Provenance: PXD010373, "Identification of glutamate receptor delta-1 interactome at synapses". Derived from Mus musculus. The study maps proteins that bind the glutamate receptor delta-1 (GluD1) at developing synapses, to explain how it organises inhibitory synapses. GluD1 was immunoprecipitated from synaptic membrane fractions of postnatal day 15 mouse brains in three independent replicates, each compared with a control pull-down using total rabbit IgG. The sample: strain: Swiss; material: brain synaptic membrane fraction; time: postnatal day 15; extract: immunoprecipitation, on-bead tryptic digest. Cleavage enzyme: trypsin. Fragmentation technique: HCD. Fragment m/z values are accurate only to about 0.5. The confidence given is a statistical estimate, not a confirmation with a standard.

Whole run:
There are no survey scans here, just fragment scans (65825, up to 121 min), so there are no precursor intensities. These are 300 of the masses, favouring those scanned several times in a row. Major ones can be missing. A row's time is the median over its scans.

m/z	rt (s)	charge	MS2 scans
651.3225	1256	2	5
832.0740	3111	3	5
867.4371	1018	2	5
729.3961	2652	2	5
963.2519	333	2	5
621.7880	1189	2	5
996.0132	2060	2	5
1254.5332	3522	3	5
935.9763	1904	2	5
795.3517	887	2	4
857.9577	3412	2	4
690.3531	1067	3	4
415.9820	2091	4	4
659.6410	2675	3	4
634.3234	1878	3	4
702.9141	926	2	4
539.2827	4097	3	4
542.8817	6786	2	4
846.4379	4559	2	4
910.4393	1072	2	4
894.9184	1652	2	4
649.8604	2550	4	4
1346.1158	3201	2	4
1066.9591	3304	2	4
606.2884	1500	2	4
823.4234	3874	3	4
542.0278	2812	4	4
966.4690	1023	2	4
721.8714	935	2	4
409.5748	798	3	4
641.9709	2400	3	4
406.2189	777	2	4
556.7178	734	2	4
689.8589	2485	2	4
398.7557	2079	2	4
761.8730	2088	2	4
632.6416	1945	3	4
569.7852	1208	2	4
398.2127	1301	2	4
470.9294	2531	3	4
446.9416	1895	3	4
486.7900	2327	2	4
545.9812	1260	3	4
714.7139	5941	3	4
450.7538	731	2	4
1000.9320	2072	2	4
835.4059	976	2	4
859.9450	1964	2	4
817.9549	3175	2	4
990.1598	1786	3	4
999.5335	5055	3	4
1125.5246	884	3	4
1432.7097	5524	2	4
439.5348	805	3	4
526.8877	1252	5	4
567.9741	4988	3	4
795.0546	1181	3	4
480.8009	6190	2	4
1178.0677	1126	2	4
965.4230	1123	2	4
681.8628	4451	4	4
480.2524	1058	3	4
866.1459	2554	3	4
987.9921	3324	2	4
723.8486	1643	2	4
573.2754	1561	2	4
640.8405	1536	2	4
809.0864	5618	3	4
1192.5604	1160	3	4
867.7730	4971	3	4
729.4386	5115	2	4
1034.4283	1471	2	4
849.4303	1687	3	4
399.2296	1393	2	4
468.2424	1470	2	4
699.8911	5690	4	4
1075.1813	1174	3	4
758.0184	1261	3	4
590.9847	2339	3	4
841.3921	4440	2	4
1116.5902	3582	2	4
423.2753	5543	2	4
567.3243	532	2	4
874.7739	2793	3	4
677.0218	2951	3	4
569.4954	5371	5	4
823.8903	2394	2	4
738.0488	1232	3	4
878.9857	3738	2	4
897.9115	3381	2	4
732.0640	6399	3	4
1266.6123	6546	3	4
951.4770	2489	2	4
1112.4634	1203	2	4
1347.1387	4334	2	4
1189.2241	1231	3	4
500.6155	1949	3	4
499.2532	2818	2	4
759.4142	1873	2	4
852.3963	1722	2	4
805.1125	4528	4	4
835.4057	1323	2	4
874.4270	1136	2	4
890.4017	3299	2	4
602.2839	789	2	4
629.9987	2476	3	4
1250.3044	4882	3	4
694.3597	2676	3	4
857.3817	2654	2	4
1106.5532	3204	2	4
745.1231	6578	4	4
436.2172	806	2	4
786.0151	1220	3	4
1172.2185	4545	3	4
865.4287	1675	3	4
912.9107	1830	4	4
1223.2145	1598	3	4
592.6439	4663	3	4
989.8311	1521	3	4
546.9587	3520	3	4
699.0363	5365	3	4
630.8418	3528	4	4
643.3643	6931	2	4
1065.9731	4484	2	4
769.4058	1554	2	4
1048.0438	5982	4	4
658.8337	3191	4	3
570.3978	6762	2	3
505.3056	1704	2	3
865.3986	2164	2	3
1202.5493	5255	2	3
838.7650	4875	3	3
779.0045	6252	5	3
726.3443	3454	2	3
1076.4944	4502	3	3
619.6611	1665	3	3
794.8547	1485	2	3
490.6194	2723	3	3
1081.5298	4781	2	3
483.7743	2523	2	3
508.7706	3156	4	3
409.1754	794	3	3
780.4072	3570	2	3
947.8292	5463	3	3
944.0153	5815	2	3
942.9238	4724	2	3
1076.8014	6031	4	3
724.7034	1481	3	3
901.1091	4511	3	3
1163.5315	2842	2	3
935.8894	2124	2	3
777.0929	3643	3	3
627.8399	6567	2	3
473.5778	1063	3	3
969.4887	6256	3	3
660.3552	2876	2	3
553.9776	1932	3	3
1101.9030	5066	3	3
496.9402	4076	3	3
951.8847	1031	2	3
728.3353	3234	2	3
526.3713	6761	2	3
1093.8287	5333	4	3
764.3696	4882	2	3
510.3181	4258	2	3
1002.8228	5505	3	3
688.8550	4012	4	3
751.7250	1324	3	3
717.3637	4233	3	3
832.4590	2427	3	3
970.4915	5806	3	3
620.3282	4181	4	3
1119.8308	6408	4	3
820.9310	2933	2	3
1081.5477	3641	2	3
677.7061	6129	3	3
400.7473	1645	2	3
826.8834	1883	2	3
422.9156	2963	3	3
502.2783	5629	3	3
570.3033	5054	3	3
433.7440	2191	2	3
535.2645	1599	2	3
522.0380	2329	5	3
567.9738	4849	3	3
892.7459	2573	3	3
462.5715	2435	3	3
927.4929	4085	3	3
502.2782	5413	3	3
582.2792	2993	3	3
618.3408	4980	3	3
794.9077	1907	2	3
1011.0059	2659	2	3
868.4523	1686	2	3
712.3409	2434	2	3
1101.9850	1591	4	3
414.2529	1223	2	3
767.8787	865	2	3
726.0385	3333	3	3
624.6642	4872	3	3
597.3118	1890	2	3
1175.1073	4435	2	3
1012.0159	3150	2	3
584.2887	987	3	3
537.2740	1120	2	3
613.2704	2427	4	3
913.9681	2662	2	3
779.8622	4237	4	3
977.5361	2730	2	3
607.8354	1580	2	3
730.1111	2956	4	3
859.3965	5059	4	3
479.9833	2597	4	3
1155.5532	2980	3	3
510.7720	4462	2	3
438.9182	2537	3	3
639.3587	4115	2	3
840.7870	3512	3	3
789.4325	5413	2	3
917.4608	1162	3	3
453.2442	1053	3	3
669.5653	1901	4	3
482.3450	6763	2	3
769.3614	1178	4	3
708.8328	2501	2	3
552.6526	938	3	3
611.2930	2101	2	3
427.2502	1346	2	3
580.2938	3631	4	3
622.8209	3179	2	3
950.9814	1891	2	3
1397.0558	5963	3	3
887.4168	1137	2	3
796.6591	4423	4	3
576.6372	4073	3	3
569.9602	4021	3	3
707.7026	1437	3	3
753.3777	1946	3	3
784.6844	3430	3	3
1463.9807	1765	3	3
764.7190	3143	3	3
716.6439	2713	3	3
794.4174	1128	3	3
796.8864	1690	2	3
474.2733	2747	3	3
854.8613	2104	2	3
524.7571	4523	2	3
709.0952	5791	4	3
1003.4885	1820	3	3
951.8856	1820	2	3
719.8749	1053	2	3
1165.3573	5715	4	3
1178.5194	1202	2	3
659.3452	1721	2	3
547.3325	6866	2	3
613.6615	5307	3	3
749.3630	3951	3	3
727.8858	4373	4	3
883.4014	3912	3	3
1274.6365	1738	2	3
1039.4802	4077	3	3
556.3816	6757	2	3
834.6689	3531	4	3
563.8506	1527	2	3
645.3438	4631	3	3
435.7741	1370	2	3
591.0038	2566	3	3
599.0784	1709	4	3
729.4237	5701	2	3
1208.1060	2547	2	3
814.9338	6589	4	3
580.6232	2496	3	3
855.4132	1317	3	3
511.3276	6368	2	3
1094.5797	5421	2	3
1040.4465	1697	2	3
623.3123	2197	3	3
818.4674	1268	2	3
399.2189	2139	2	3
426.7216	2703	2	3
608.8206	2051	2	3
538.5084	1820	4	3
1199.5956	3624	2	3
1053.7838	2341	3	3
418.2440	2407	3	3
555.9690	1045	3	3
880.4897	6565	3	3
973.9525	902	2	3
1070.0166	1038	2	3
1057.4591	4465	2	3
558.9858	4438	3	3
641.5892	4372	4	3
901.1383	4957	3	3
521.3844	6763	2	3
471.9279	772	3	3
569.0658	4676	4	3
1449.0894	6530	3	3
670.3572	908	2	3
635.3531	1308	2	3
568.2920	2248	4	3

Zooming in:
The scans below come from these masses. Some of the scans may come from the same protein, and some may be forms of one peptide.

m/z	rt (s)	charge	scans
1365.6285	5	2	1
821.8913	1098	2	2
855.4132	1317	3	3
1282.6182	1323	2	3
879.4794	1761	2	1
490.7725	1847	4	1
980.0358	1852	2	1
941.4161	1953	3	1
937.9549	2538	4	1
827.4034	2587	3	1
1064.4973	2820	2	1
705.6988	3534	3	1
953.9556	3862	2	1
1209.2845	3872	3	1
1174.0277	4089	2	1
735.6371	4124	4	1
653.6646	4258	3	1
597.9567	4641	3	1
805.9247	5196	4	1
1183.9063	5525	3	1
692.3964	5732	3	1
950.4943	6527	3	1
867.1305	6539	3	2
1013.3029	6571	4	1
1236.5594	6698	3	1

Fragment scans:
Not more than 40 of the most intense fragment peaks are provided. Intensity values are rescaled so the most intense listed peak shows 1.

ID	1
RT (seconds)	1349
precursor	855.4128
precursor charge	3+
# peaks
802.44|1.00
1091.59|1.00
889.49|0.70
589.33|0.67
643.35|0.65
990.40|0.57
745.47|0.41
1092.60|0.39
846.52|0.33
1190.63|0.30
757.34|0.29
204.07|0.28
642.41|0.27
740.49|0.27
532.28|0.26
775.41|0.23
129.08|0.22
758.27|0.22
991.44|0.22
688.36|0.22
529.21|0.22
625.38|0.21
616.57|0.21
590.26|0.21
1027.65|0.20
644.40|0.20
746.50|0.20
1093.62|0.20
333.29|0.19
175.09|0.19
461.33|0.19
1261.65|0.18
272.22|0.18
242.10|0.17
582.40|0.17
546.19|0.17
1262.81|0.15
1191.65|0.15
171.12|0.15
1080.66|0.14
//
Top hit: STAGTGASAAAAGGGGSAAVTTSGGVGAGAGTR
Estimated confidence: confident, 99%
Runners-up: none
Protein: Arf-GAP with GTPase, ANK repeat and PH domain-containing protein 2 (Agap2, Q3UHD9)
Peaks accounted for:
175.09	y1
333.29	y3
461.33	y5
532.28	y6
589.33	y7
688.36	y8
745.47	y9
802.44	y10
889.49	y11
990.40	y12
1091.59	y13
1190.63	y14
1261.65	y15
546.19	b7
775.41	b10
846.52	b11
171.12	b2-H2O
242.10	b3-H2O
757.34	b10-H2O
643.35	b18-H2O++
590.26	y7 iso1
746.50	y9 iso1
991.44	y12 iso1
1092.60	y13 iso1
1191.65	y14 iso1
1262.81	y15 iso1

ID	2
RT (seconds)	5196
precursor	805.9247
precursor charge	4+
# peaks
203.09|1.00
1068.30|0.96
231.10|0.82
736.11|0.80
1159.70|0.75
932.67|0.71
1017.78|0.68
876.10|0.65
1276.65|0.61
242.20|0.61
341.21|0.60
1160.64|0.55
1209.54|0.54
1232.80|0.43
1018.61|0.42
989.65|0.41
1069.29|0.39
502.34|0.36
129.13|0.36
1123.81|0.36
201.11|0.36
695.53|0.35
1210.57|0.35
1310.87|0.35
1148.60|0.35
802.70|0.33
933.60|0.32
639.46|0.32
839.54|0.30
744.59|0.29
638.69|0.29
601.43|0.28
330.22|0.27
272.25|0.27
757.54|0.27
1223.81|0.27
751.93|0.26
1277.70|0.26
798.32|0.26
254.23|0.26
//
Top hit: MVVTAVGVNSQTGIIFTLLGAGGEEEEKKDK
Estimated confidence: probable, 90%
Runners-up: none
Protein: Plasma membrane calcium-transporting ATPase 2 (Atp2b2, Q9R0K7)
Peaks accounted for:
1148.60	y10
1276.65	y12
638.69	y12++
695.53	y13++
751.93	y14++
802.70	y15++
876.10	y16++
932.67	y17++
1017.78	y19++
1068.30	y20++
1232.80	y23++
1310.87	y25++
231.10	b2
330.22	b3
502.34	b5
601.43	b6
757.54	b8
736.11	b15++
129.13	y1-H2O
203.09	a2
1277.70	y12 iso1

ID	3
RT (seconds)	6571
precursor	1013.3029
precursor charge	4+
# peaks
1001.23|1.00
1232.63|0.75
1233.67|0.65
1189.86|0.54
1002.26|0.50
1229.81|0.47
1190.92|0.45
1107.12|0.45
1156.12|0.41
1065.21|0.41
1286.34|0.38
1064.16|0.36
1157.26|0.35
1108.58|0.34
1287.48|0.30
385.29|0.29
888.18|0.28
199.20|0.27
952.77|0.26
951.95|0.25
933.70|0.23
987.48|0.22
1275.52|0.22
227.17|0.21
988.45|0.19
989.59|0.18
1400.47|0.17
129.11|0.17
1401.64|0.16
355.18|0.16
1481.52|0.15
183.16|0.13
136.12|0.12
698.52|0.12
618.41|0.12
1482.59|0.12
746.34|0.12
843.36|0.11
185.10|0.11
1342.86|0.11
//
Top hit: LLQGATFEEVYNIILESKPEPQVELVVSRPIGDIPR at M+1
Estimated confidence: possible, 45%
Runners-up: LLQGATFEEVYN[+0.9840]IILESKPEPQVELVVSRPIGDIPR - possible, 40%
Deamidation and a 13C precursor both add about 1 Da.
Protein: Regulating synaptic membrane exocytosis protein 2 (Rims2, Q9EQZ7)
Peaks accounted for, assuming the first:
385.29	y3
888.18	y16++
952.77	y17++
1001.23	y18++
1065.21	y19++
1108.58	y20++
1229.81	y22++
1286.34	y23++
1342.86	y24++
933.70	y25+++
1481.52	y26++
1064.16	y28+++
1107.12	y29+++
1156.12	y30+++
1189.86	y31+++
1232.63	y33+++
227.17	b2
355.18	b3
843.36	b8-NH3
199.20	a2
136.12	immonium Y

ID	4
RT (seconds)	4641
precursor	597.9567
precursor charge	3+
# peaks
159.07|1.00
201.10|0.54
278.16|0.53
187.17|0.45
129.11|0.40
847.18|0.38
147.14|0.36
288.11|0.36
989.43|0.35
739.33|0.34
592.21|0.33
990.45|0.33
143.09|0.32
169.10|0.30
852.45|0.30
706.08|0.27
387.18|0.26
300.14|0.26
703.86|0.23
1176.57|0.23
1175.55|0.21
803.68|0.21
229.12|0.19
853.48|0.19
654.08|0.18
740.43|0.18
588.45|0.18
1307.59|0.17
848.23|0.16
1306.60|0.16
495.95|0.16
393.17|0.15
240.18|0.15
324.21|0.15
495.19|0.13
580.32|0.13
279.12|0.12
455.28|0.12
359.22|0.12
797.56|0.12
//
Top hit: VSAEVMWHLFAQDMK
Estimated confidence: confident, 99%
Runners-up: none
Protein: Protein unc-13 homolog B (Unc13b, Q9Z1N9)
Peaks accounted for:
147.14	y1
278.16	y2
393.17	y3
739.33	y6
852.45	y7
989.43	y8
495.19	y8++
1175.55	y9
588.45	y9++
1306.60	y10
654.08	y10++
803.68	y13++
847.18	y14++
187.17	b2
387.18	b4
129.11	y1-H2O
169.10	b2-H2O
240.18	b3-H2O
359.22	a4
159.07	immonium W
740.43	y6 iso1
853.48	y7 iso1

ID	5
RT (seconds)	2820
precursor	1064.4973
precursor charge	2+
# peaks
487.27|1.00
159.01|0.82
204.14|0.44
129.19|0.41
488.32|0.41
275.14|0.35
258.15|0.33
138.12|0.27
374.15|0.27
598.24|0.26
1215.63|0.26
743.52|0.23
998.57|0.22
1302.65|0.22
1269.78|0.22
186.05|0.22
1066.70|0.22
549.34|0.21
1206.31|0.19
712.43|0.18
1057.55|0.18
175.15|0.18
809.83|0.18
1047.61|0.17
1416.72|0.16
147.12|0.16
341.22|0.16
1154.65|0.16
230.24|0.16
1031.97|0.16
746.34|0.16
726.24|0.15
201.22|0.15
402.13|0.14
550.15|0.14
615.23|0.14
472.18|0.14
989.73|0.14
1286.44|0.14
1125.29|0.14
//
Top hit: SGAWFYNSGSNTLQQPDQK
Estimated confidence: probable, 90%
Runners-up: none
Protein: Regulating synaptic membrane exocytosis protein 2 (Rims2, Q9EQZ7)
Peaks accounted for:
147.12	y1
275.14	y2
487.27	y4
615.23	y5
743.52	y6
1215.63	y11
1302.65	y12
1416.72	y13
402.13	b4
549.34	b5
712.43	b6
1057.55	b10
129.19	y1-H2O
258.15	y2-NH3
598.24	y5-NH3
726.24	y6-NH3
374.15	a4
159.01	immonium W
488.32	y4 iso1

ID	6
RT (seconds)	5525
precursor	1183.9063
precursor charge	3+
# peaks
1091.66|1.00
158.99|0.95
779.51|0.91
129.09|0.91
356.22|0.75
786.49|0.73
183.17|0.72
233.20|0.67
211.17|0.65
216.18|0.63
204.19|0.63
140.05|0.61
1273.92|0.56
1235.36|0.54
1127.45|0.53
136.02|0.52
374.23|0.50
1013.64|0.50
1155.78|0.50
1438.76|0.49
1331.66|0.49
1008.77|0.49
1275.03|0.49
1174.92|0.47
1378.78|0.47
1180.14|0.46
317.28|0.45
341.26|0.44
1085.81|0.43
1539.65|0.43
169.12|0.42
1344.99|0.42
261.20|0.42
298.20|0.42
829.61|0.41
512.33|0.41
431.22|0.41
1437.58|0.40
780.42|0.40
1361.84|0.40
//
Top hit: SASQVSLDTLSLDSMVLEEQAESDGSDSHVLLGK at M+2
Estimated confidence: possible, 60%
Runners-up: none
Protein: Bridge-like lipid transfer protein family member 3B (Bltp3b, A2RSJ4), if the peptide is right
Peaks accounted for:
204.19	y2
317.28	y3
1127.45	y11
1273.92	y24++
158.99	b2
374.23	b4
129.09	y1-H2O
1331.66	b26-H2O++

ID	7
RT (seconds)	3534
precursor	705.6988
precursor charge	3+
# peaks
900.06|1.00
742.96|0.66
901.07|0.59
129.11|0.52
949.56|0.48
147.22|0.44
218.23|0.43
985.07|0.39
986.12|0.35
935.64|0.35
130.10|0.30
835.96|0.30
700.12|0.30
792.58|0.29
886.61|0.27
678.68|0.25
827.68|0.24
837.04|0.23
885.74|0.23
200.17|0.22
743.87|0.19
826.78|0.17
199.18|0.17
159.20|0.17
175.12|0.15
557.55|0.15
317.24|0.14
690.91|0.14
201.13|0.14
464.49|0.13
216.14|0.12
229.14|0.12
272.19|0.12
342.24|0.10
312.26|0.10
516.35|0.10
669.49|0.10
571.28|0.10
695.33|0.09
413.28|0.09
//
Top hit: RTPSEAERWLEEVSQVAK
Estimated confidence: confident, 99%
Runners-up: none
Protein: Numb-like protein (Numbl, O08919)
Peaks accounted for:
147.22	y1
218.23	y2
317.24	y3
571.28	b5
464.49	b8++
557.55	b9++
678.68	b11++
742.96	b12++
792.58	b13++
835.96	b14++
900.06	b15++
949.56	b16++
985.07	b17++
200.17	y2-H2O
669.49	b11-H2O++
129.11	a1 or y1-H2O
700.12	p-H2O+++

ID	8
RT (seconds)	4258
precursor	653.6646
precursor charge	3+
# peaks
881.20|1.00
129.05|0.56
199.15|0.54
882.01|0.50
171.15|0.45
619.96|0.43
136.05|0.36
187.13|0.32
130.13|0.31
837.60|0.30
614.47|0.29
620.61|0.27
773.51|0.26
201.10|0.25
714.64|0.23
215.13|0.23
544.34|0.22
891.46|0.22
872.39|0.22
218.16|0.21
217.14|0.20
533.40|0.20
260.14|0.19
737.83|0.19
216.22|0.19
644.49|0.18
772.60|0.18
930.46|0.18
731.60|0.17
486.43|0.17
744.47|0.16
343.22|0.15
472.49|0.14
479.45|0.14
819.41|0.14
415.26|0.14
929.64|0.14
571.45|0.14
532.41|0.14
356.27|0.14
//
Relative to scan 7, the neutral mass is about 156.10 Da lighter. The peaks in common include that scan's y2. Shifted by that mass, divided by the ion's charge: scan 7's b5 to 415.26 (b4 here), b9++ to 479.45 (b8++ here), b13++ to 714.64 (b12++ here).
Top hit: TPSEAERWLEEVSQVAK
Estimated confidence: confident, 99%
Runners-up: none
Protein: Numb-like protein (Numbl, O08919)
Peaks accounted for:
218.16	y2
532.41	y5
737.83	y12++
837.60	y14++
881.20	y15++
929.64	y16++
619.96	y16+++
199.15	b2
415.26	b4
479.45	b8++
714.64	b12++
129.05	y1-H2O
201.10	y2-NH3
171.15	a2

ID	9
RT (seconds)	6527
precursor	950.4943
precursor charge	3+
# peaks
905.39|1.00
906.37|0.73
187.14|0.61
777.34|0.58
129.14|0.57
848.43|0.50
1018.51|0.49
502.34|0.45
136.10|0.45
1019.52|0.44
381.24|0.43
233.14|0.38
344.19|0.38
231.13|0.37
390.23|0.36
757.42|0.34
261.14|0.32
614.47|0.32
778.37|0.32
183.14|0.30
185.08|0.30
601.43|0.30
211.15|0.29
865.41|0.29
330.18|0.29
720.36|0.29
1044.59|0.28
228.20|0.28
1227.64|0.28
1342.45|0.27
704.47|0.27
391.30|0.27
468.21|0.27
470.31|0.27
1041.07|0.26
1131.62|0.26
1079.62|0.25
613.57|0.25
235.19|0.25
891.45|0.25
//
Against scan 2, this peptide measures about 371.21 Da lighter. The peaks in common include that scan's b2, b3, b5, b6 and b8. Moved by the same mass: that scan's y10 to 777.34 (y7 here), y12 to 905.39 (y9 here).
Top hit: MVVTAVGVNSQTGIIFTLLGAGGEEEEK
Estimated confidence: probable, 90%
Runners-up: none
Protein: Plasma membrane calcium-transporting ATPase 2 (Atp2b2, Q9R0K7) (or a close relative)
Peaks accounted for:
720.36	y6
777.34	y7
848.43	y8
905.39	y9
1018.51	y10
1131.62	y11
231.13	b2
330.18	b3
502.34	b5
601.43	b6
757.42	b8
129.14	y1-H2O
1227.64	b13-NH3
778.37	y7 iso1
906.37	y9 iso1

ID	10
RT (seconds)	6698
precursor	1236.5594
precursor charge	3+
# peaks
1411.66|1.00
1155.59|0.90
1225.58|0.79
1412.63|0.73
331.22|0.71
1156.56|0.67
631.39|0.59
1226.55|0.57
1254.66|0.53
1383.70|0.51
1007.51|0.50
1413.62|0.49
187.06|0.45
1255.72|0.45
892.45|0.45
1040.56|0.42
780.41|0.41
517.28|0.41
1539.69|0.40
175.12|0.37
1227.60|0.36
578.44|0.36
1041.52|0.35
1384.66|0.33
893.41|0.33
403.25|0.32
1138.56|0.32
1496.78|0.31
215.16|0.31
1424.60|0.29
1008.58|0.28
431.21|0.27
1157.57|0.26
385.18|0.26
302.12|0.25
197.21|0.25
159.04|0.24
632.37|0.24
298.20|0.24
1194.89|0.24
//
Top hit: VFRDFDFLDVELEDGEELQGESMDNFNWGVR
Estimated confidence: confident, 99%
Runners-up: none
Protein: Isoform 2 of Protein furry homolog (Fry, E9Q8I9-2)
Peaks accounted for:
175.12	y1
331.22	y3
517.28	y4
631.39	y5
892.45	y7
1007.51	y8
1138.56	y9
1225.58	y10
1411.66	y12
1539.69	y13
403.25	b3
780.41	b6
1040.56	b8
1155.59	b9
578.44	b9++
1254.66	b10
1383.70	b11
1496.78	b12
385.18	b3-H2O
159.04	immonium W
632.37	y5 iso1
893.41	y7 iso1
1008.58	y8 iso1
1041.52	b8 iso1
1156.56	b9 iso1
1226.55	y10 iso1
1255.72	b10 iso1
1384.66	b11 iso1
1412.63	y12 iso1

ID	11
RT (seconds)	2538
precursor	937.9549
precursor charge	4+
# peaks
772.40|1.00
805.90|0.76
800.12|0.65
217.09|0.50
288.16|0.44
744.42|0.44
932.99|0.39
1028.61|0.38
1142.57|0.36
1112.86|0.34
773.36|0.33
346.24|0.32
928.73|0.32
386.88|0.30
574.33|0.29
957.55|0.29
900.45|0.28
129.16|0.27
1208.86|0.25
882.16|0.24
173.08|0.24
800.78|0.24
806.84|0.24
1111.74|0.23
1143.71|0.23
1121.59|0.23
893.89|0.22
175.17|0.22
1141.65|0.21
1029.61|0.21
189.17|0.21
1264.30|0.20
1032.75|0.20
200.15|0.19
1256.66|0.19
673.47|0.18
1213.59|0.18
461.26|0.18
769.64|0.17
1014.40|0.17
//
Top hit: SEAQGPVQILTVGQSDHDKDAGETAAGGGAQPSGQDLR at M+1
Estimated confidence: possible, 60%
Runners-up: none
Protein: Tubby protein (Tub, P50586), if the peptide is right
Peaks accounted for:
175.17	y1
772.40	y7
386.88	y7++
900.45	y8
1028.61	y10
1142.57	y12
1213.59	y13
1111.74	y34+++
217.09	b2
805.90	b16++
189.17	a2
288.16	y2 or b3
773.36	y7 iso1
1029.61	y10 iso1
1143.71	y12 iso1

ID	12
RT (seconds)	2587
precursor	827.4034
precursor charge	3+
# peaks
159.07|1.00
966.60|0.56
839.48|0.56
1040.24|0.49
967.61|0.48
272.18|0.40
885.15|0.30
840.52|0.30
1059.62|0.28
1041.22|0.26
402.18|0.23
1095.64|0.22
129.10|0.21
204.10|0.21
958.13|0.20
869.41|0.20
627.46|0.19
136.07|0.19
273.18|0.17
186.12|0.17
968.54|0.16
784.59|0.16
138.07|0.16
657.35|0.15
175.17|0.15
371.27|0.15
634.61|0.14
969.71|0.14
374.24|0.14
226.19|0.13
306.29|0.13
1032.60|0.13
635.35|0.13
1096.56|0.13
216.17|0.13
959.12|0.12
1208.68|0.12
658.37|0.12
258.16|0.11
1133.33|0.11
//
Against scan 5, the neutral mass is about 352.21 Da heavier. Shared peaks include scan 5's b4. Shifted by that mass: scan 5's y2 to 627.46 (y5 here), y4 to 839.48 (y7 here), y5 to 967.61 (y8 here), y6 to 1095.64 (y9 here).
Top hit: SGAWFYNSGSNTLQQPDQKVPR
Estimated confidence: confident, 99%
Runners-up: none
Protein: Regulating synaptic membrane exocytosis protein 2 (Rims2, Q9EQZ7)
Peaks accounted for:
175.17	y1
272.18	y2
371.27	y3
186.12	y3++
627.46	y5
839.48	y7
967.61	y8
1095.64	y9
1208.68	y10
784.59	y14++
885.15	y16++
966.60	y17++
1040.24	y18++
1133.33	y19++
216.17	b3
402.18	b4
374.24	a4
136.07	immonium Y
159.07	immonium W
840.52	y7 iso1
968.54	y8 iso1
1096.56	y9 iso1

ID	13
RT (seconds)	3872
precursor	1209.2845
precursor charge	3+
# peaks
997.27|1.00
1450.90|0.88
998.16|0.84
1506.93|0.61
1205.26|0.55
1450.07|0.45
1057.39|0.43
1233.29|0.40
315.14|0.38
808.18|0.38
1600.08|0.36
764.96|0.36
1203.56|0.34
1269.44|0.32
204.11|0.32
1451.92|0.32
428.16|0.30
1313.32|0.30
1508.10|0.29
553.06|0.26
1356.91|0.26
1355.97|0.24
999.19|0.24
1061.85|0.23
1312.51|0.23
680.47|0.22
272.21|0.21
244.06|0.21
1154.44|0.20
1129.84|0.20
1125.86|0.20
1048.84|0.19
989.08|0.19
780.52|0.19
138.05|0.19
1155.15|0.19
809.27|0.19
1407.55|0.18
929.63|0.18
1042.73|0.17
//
Top hit: no peptide assigned

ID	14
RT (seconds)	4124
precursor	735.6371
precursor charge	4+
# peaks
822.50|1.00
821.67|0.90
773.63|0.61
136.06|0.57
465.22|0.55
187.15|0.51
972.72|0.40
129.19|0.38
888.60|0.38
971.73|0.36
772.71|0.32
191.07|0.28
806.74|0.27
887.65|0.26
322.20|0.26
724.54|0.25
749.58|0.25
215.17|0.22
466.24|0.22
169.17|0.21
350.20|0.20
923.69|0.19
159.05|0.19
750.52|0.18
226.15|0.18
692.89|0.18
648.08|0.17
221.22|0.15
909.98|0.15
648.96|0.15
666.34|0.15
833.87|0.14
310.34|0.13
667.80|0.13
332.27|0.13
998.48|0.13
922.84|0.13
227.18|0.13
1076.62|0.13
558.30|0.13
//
Top hit: DVIIKETQAPAYLIDLMHDKNNEIR
Estimated confidence: probable, 90%
Runners-up: none
Protein: Kinesin-associated protein 3 (Kifap3, P70188)
Peaks accounted for:
773.63	y6
888.60	y7
692.89	y11++
749.58	y12++
887.65	y14++
971.73	y16++
215.17	b2
350.20	b6++
310.34	b3-H2O
187.15	a2
922.84	b24+++ or y15++
136.06	immonium Y

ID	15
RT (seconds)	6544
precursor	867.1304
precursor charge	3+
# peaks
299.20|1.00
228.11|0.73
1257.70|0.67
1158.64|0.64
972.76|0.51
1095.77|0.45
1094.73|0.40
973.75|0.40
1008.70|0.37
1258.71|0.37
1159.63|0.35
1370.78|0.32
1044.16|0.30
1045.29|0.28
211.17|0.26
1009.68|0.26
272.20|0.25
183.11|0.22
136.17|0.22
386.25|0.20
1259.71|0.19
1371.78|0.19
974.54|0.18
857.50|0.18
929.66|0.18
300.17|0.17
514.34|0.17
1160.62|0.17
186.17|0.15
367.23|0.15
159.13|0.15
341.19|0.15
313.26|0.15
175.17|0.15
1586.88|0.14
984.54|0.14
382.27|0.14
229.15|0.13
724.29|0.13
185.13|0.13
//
Top hit: no peptide assigned

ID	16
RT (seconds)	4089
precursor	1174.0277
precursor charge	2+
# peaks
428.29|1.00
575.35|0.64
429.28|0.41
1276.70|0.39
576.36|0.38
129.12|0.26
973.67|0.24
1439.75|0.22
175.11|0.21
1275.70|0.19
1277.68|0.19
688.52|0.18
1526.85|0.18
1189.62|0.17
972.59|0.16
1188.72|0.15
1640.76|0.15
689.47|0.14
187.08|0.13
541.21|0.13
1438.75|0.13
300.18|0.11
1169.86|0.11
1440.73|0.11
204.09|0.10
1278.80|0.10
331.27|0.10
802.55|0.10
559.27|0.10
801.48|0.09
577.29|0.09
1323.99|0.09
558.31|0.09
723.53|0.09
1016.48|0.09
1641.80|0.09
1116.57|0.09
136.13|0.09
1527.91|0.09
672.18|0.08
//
Top hit: ESTDGSMNSYSSEGNLIFPGVR
Estimated confidence: confident, 99%
Runners-up: none
Protein: Regulating synaptic membrane exocytosis protein 2 (Rims2, Q9EQZ7)
Peaks accounted for:
175.11	y1
331.27	y3
428.29	y4
575.35	y5
688.52	y6
801.48	y7
972.59	y9
1188.72	y11
1275.70	y12
1438.75	y13
558.31	y5-NH3
300.18	b3-H2O
559.27	b6-H2O
136.13	immonium Y

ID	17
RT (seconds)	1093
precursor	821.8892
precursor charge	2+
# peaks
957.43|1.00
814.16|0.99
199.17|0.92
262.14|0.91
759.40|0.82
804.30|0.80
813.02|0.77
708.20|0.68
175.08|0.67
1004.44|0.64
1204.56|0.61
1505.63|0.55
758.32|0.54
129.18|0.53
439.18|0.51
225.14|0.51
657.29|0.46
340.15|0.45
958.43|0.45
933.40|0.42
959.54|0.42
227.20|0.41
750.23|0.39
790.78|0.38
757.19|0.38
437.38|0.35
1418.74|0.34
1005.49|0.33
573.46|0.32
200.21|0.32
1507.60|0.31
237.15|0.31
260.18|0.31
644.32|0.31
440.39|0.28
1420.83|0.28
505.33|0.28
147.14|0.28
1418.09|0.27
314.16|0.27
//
Top hit: HSDVSLANAELEDSR
Estimated confidence: confident, 99%
Runners-up: none
Protein: Regulating synaptic membrane exocytosis protein 2 (Rims2, Q9EQZ7)
Peaks accounted for:
175.08	y1
262.14	y2
933.40	y8
1004.44	y9
1204.56	y11
1418.74	y13
1505.63	y14
225.14	b2
340.15	b3
439.18	b4
813.02	p-H2O++
1005.49	y9 iso1

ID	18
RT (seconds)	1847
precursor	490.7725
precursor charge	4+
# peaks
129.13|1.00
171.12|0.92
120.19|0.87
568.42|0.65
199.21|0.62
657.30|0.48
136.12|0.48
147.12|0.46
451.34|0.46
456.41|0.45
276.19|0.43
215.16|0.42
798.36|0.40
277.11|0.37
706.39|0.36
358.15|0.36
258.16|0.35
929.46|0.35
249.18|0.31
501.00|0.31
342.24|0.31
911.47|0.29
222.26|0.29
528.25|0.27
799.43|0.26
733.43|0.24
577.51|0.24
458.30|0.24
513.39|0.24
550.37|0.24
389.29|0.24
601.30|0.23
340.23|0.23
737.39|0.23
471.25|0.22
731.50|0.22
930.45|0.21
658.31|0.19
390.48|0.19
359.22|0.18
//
Top hit: VVDDKTKDLLVDQTIEK at M+1
Estimated confidence: confident, 99%
Runners-up: none
Protein: Numb-like protein (Numbl, O08919)
Peaks accounted for:
147.12	y1
276.19	y2
389.29	y3
733.43	y6
199.21	b2
451.34	b8++
129.13	y1-H2O
601.30	y5-NH3
171.12	a2

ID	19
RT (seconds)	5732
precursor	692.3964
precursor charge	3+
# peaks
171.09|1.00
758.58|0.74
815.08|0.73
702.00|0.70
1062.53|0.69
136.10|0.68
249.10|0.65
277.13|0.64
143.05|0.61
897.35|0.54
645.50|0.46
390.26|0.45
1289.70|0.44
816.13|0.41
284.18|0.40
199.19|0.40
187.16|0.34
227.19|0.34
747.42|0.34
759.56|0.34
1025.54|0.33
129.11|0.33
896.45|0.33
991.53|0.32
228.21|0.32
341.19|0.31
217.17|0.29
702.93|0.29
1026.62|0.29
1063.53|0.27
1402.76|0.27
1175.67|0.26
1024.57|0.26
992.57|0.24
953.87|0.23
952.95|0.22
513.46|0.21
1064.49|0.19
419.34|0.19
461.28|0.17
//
Top hit: VALYLLLNLAEDTRTELK
Estimated confidence: confident, 99%
Runners-up: none
Protein: Kinesin-associated protein 3 (Kifap3, P70188)
Peaks accounted for:
747.42	y6
991.53	y8
1062.53	y9
1175.67	y10
1289.70	y11
645.50	y11++
1402.76	y12
702.00	y12++
758.58	y13++
815.08	y14++
896.45	y15++
952.95	y16++
171.09	b2
284.18	b3
129.11	y1-H2O
143.05	a2
419.34	a4
136.10	immonium Y
992.57	y8 iso1
1063.53	y9 iso1

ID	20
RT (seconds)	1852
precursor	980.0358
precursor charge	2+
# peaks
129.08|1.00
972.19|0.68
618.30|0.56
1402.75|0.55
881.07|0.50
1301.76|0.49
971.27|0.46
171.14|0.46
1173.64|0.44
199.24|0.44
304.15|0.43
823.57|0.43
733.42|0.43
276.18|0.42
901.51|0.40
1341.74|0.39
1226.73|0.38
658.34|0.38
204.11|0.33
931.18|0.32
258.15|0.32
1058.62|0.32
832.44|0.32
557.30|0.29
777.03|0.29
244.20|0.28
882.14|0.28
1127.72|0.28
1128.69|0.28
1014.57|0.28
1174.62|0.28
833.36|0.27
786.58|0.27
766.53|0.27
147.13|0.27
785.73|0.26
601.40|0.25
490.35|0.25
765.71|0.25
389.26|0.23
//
Top hit: VVDDKTKDLLVDQTIEK
Estimated confidence: confident, 99%
Runners-up: none
Protein: Numb-like protein (Numbl, O08919)
Peaks accounted for:
147.13	y1
276.18	y2
389.26	y3
490.35	y4
618.30	y5
733.42	y6
832.44	y7
1058.62	y9
1173.64	y10
1301.76	y11
1402.75	y12
823.57	y14++
881.07	y15++
199.24	b2
557.30	b5
658.34	b6
786.58	b7
901.51	b8
1014.57	b9
1127.72	b10
1226.73	b11
1341.74	b12
129.08	y1-H2O
258.15	y2-H2O
601.40	y5-NH3
777.03	b14-H2O++
171.14	a2
971.27	p-H2O++
1174.62	y10 iso1

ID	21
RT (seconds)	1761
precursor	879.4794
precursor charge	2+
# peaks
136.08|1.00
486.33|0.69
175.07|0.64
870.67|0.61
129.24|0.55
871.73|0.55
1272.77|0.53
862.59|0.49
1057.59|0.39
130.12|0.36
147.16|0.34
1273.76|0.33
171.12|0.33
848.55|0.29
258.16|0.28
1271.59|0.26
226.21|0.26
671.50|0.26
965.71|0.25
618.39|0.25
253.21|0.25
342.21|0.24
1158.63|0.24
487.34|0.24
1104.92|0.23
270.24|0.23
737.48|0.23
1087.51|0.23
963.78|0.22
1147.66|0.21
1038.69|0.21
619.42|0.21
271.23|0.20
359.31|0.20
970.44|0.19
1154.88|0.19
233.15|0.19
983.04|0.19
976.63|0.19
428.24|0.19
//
Top hit: LRTDSQSEAVAIQAIR
Estimated confidence: confident, 99%
Runners-up: none
Protein: Arf-GAP with GTPase, ANK repeat and PH domain-containing protein 2 (Agap2, Q3UHD9)
Peaks accounted for:
175.07	y1
359.31	y3
487.34	y4
671.50	y6
1057.59	y10
1272.77	y12
270.24	b2
486.33	b4
1087.51	b10
1158.63	b11
1271.59	b12
342.21	y3-NH3
253.21	b2-NH3
970.44	b9-H2O or y9
870.67	p-H2O++
1273.76	y12 iso1

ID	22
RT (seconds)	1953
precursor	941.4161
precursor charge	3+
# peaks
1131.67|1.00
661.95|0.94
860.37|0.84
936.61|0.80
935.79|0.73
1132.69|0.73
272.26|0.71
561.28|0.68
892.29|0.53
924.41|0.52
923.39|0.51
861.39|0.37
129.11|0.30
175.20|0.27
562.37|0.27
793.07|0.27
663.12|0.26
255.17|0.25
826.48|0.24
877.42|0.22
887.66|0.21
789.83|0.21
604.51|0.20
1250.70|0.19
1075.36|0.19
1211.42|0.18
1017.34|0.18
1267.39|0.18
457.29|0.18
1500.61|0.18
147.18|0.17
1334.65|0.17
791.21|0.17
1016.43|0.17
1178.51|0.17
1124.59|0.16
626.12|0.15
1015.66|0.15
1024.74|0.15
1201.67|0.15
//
Top hit: RYEQSEEREDYSQYVPSDGTMPR
Estimated confidence: probable, 90%
Runners-up: none
Protein: Regulating synaptic membrane exocytosis protein 2 (Rims2, Q9EQZ7)
Peaks accounted for:
175.20	y1
272.26	y2
561.28	y5
860.37	y8
1250.70	y11
626.12	y11++
1500.61	y13
1015.66	y17++
604.51	b9++
661.95	b10++
1131.67	b18++
255.17	y2-NH3
1178.51	y20-H2O++
923.39	b14-H2O++
1201.67	b20-H2O++
129.11	a1
935.79	p-H2O+++
562.37	y5 iso1
861.39	y8 iso1

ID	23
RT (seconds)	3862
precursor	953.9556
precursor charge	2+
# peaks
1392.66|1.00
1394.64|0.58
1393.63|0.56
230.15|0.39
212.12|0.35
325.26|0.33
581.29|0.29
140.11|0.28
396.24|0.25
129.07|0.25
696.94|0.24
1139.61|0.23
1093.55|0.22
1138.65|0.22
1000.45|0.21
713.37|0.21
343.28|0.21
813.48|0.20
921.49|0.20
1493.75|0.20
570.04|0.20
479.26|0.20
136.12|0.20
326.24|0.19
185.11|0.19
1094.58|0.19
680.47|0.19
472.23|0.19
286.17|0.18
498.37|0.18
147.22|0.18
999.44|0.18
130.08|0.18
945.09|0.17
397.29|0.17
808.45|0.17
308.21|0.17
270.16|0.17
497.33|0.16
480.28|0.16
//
Top hit: QTLATPAMGDIQVGMMDK
Estimated confidence: confident, 99%
Runners-up: none
Protein: Regulating synaptic membrane exocytosis protein 2 (Rims2, Q9EQZ7)
Peaks accounted for:
147.22	y1
581.29	y5
680.47	y6
808.45	y7
921.49	y8
1093.55	y10
1392.66	y13
696.94	y13++
1493.75	y14
230.15	b2
343.28	b3
129.07	y1-H2O
212.12	b2-H2O
325.26	b3-H2O
396.24	b4-H2O
497.33	b5-H2O
498.37	b5-NH3
945.09	p-H2O++
1094.58	y10 iso1
1393.63	y13 iso1

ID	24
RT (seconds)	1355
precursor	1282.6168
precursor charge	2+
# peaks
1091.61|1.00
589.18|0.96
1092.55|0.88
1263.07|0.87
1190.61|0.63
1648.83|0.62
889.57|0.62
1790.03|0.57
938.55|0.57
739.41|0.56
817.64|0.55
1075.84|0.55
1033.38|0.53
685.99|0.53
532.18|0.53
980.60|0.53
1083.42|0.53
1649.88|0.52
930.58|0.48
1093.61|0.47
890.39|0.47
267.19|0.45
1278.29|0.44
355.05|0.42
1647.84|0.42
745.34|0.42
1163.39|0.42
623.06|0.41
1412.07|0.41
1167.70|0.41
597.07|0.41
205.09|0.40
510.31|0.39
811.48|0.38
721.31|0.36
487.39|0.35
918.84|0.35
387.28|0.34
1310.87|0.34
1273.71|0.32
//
The same neutral mass as scan 1, in a different charge state and at about the same time. Recurring here: that scan's y6, y7, y9, y11, y13 and y14.
Top hit: STAGTGASAAAAGGGGSAAVTTSGGVGAGAGTR
Estimated confidence: probable, 90%
Runners-up: none
Protein: Arf-GAP with GTPase, ANK repeat and PH domain-containing protein 2 (Agap2, Q3UHD9)
Peaks accounted for:
532.18	y6
589.18	y7
745.34	y9
889.57	y11
1091.61	y13
1190.61	y14
1647.84	y21
1790.03	y23
1273.71	p-H2O++

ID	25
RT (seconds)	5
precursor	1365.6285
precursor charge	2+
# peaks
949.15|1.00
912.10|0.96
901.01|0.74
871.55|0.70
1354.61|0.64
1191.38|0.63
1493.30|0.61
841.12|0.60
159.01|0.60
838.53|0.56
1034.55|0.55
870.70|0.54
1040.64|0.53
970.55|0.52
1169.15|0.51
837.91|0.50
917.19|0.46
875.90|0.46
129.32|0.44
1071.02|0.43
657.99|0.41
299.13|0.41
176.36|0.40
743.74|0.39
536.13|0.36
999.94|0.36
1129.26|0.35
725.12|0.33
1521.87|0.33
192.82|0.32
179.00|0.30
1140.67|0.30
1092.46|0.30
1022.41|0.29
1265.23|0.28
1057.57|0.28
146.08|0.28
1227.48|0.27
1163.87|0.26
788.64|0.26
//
Top hit: no peptide assigned

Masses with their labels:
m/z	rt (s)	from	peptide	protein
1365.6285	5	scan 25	no label	-
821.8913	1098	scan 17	HSDVSLANAELEDSR	Rims2
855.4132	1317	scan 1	STAGTGASAAAAGGGGSAAVTTSGGVGAGAGTR	Agap2
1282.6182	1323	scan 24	STAGTGASAAAAGGGGSAAVTTSGGVGAGAGTR	Agap2
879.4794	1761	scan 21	LRTDSQSEAVAIQAIR	Agap2
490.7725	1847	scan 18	VVDDKTKDLLVDQTIEK at M+1	Numbl
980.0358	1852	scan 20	VVDDKTKDLLVDQTIEK	Numbl
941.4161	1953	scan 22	RYEQSEEREDYSQYVPSDGTMPR	Rims2
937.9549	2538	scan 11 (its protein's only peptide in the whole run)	SEAQGPVQILTVGQSDHDKDAGETAAGGGAQPSGQDLR at M+1 (uncertain)	Tub, if the peptide is right (rests on one peptide)
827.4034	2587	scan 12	SGAWFYNSGSNTLQQPDQKVPR	Rims2
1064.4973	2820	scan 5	SGAWFYNSGSNTLQQPDQK	Rims2
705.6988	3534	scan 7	RTPSEAERWLEEVSQVAK	Numbl
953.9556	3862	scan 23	QTLATPAMGDIQVGMMDK	Rims2
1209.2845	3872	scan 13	no label	-
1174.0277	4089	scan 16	ESTDGSMNSYSSEGNLIFPGVR	Rims2
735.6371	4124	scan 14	DVIIKETQAPAYLIDLMHDKNNEIR	Kifap3
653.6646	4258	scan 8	TPSEAERWLEEVSQVAK	Numbl
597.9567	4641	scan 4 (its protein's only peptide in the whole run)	VSAEVMWHLFAQDMK	Unc13b (rests on one peptide)
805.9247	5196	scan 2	MVVTAVGVNSQTGIIFTLLGAGGEEEEKKDK	Atp2b2
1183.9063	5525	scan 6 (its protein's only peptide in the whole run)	SASQVSLDTLSLDSMVLEEQAESDGSDSHVLLGK at M+2 (uncertain)	Bltp3b, if the peptide is right (rests on one peptide)
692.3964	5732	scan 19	VALYLLLNLAEDTRTELK	Kifap3
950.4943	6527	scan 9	MVVTAVGVNSQTGIIFTLLGAGGEEEEK	Atp2b2 (or a close relative)
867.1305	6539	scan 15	no label	-
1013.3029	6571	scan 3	LLQGATFEEVYNIILESKPEPQVELVVSRPIGDIPR at M+1 (uncertain)	Rims2
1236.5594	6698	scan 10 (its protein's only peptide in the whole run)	VFRDFDFLDVELEDGEELQGESMDNFNWGVR	Fry (rests on one peptide)

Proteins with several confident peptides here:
- Scans 1, 21 and 24: 2 peptides of Arf-GAP with GTPase, ANK repeat and PH domain-containing protein 2 (Agap2, Q3UHD9). These scans cover residues 226-258 and 917-932 of its 1186 residues.
- Scans 2 and 9: 2 peptides of Plasma membrane calcium-transporting ATPase 2 (Atp2b2, Q9R0K7). These scans cover residues 271-301 of its 1198 residues. 1 of the peptides could also come from a close relative.
- Scans 3, 5, 12, 16, 17, 22 and 23: 7 peptides of Regulating synaptic membrane exocytosis protein 2 (Rims2, Q9EQZ7). These scans cover residues 187-208, 286-308, 408-422, 735-770, 1326-1347 and 1370-1387 of its 1530 residues.
- Scans 7, 8, 18 and 20: 3 peptides of Numb-like protein (Numbl, O08919). These scans cover residues 127-143 and 408-425 of its 604 residues.
- Scans 14 and 19: 2 peptides of Kinesin-associated protein 3 (Kifap3, P70188). These scans cover residues 281-298 and 626-650 of its 793 residues.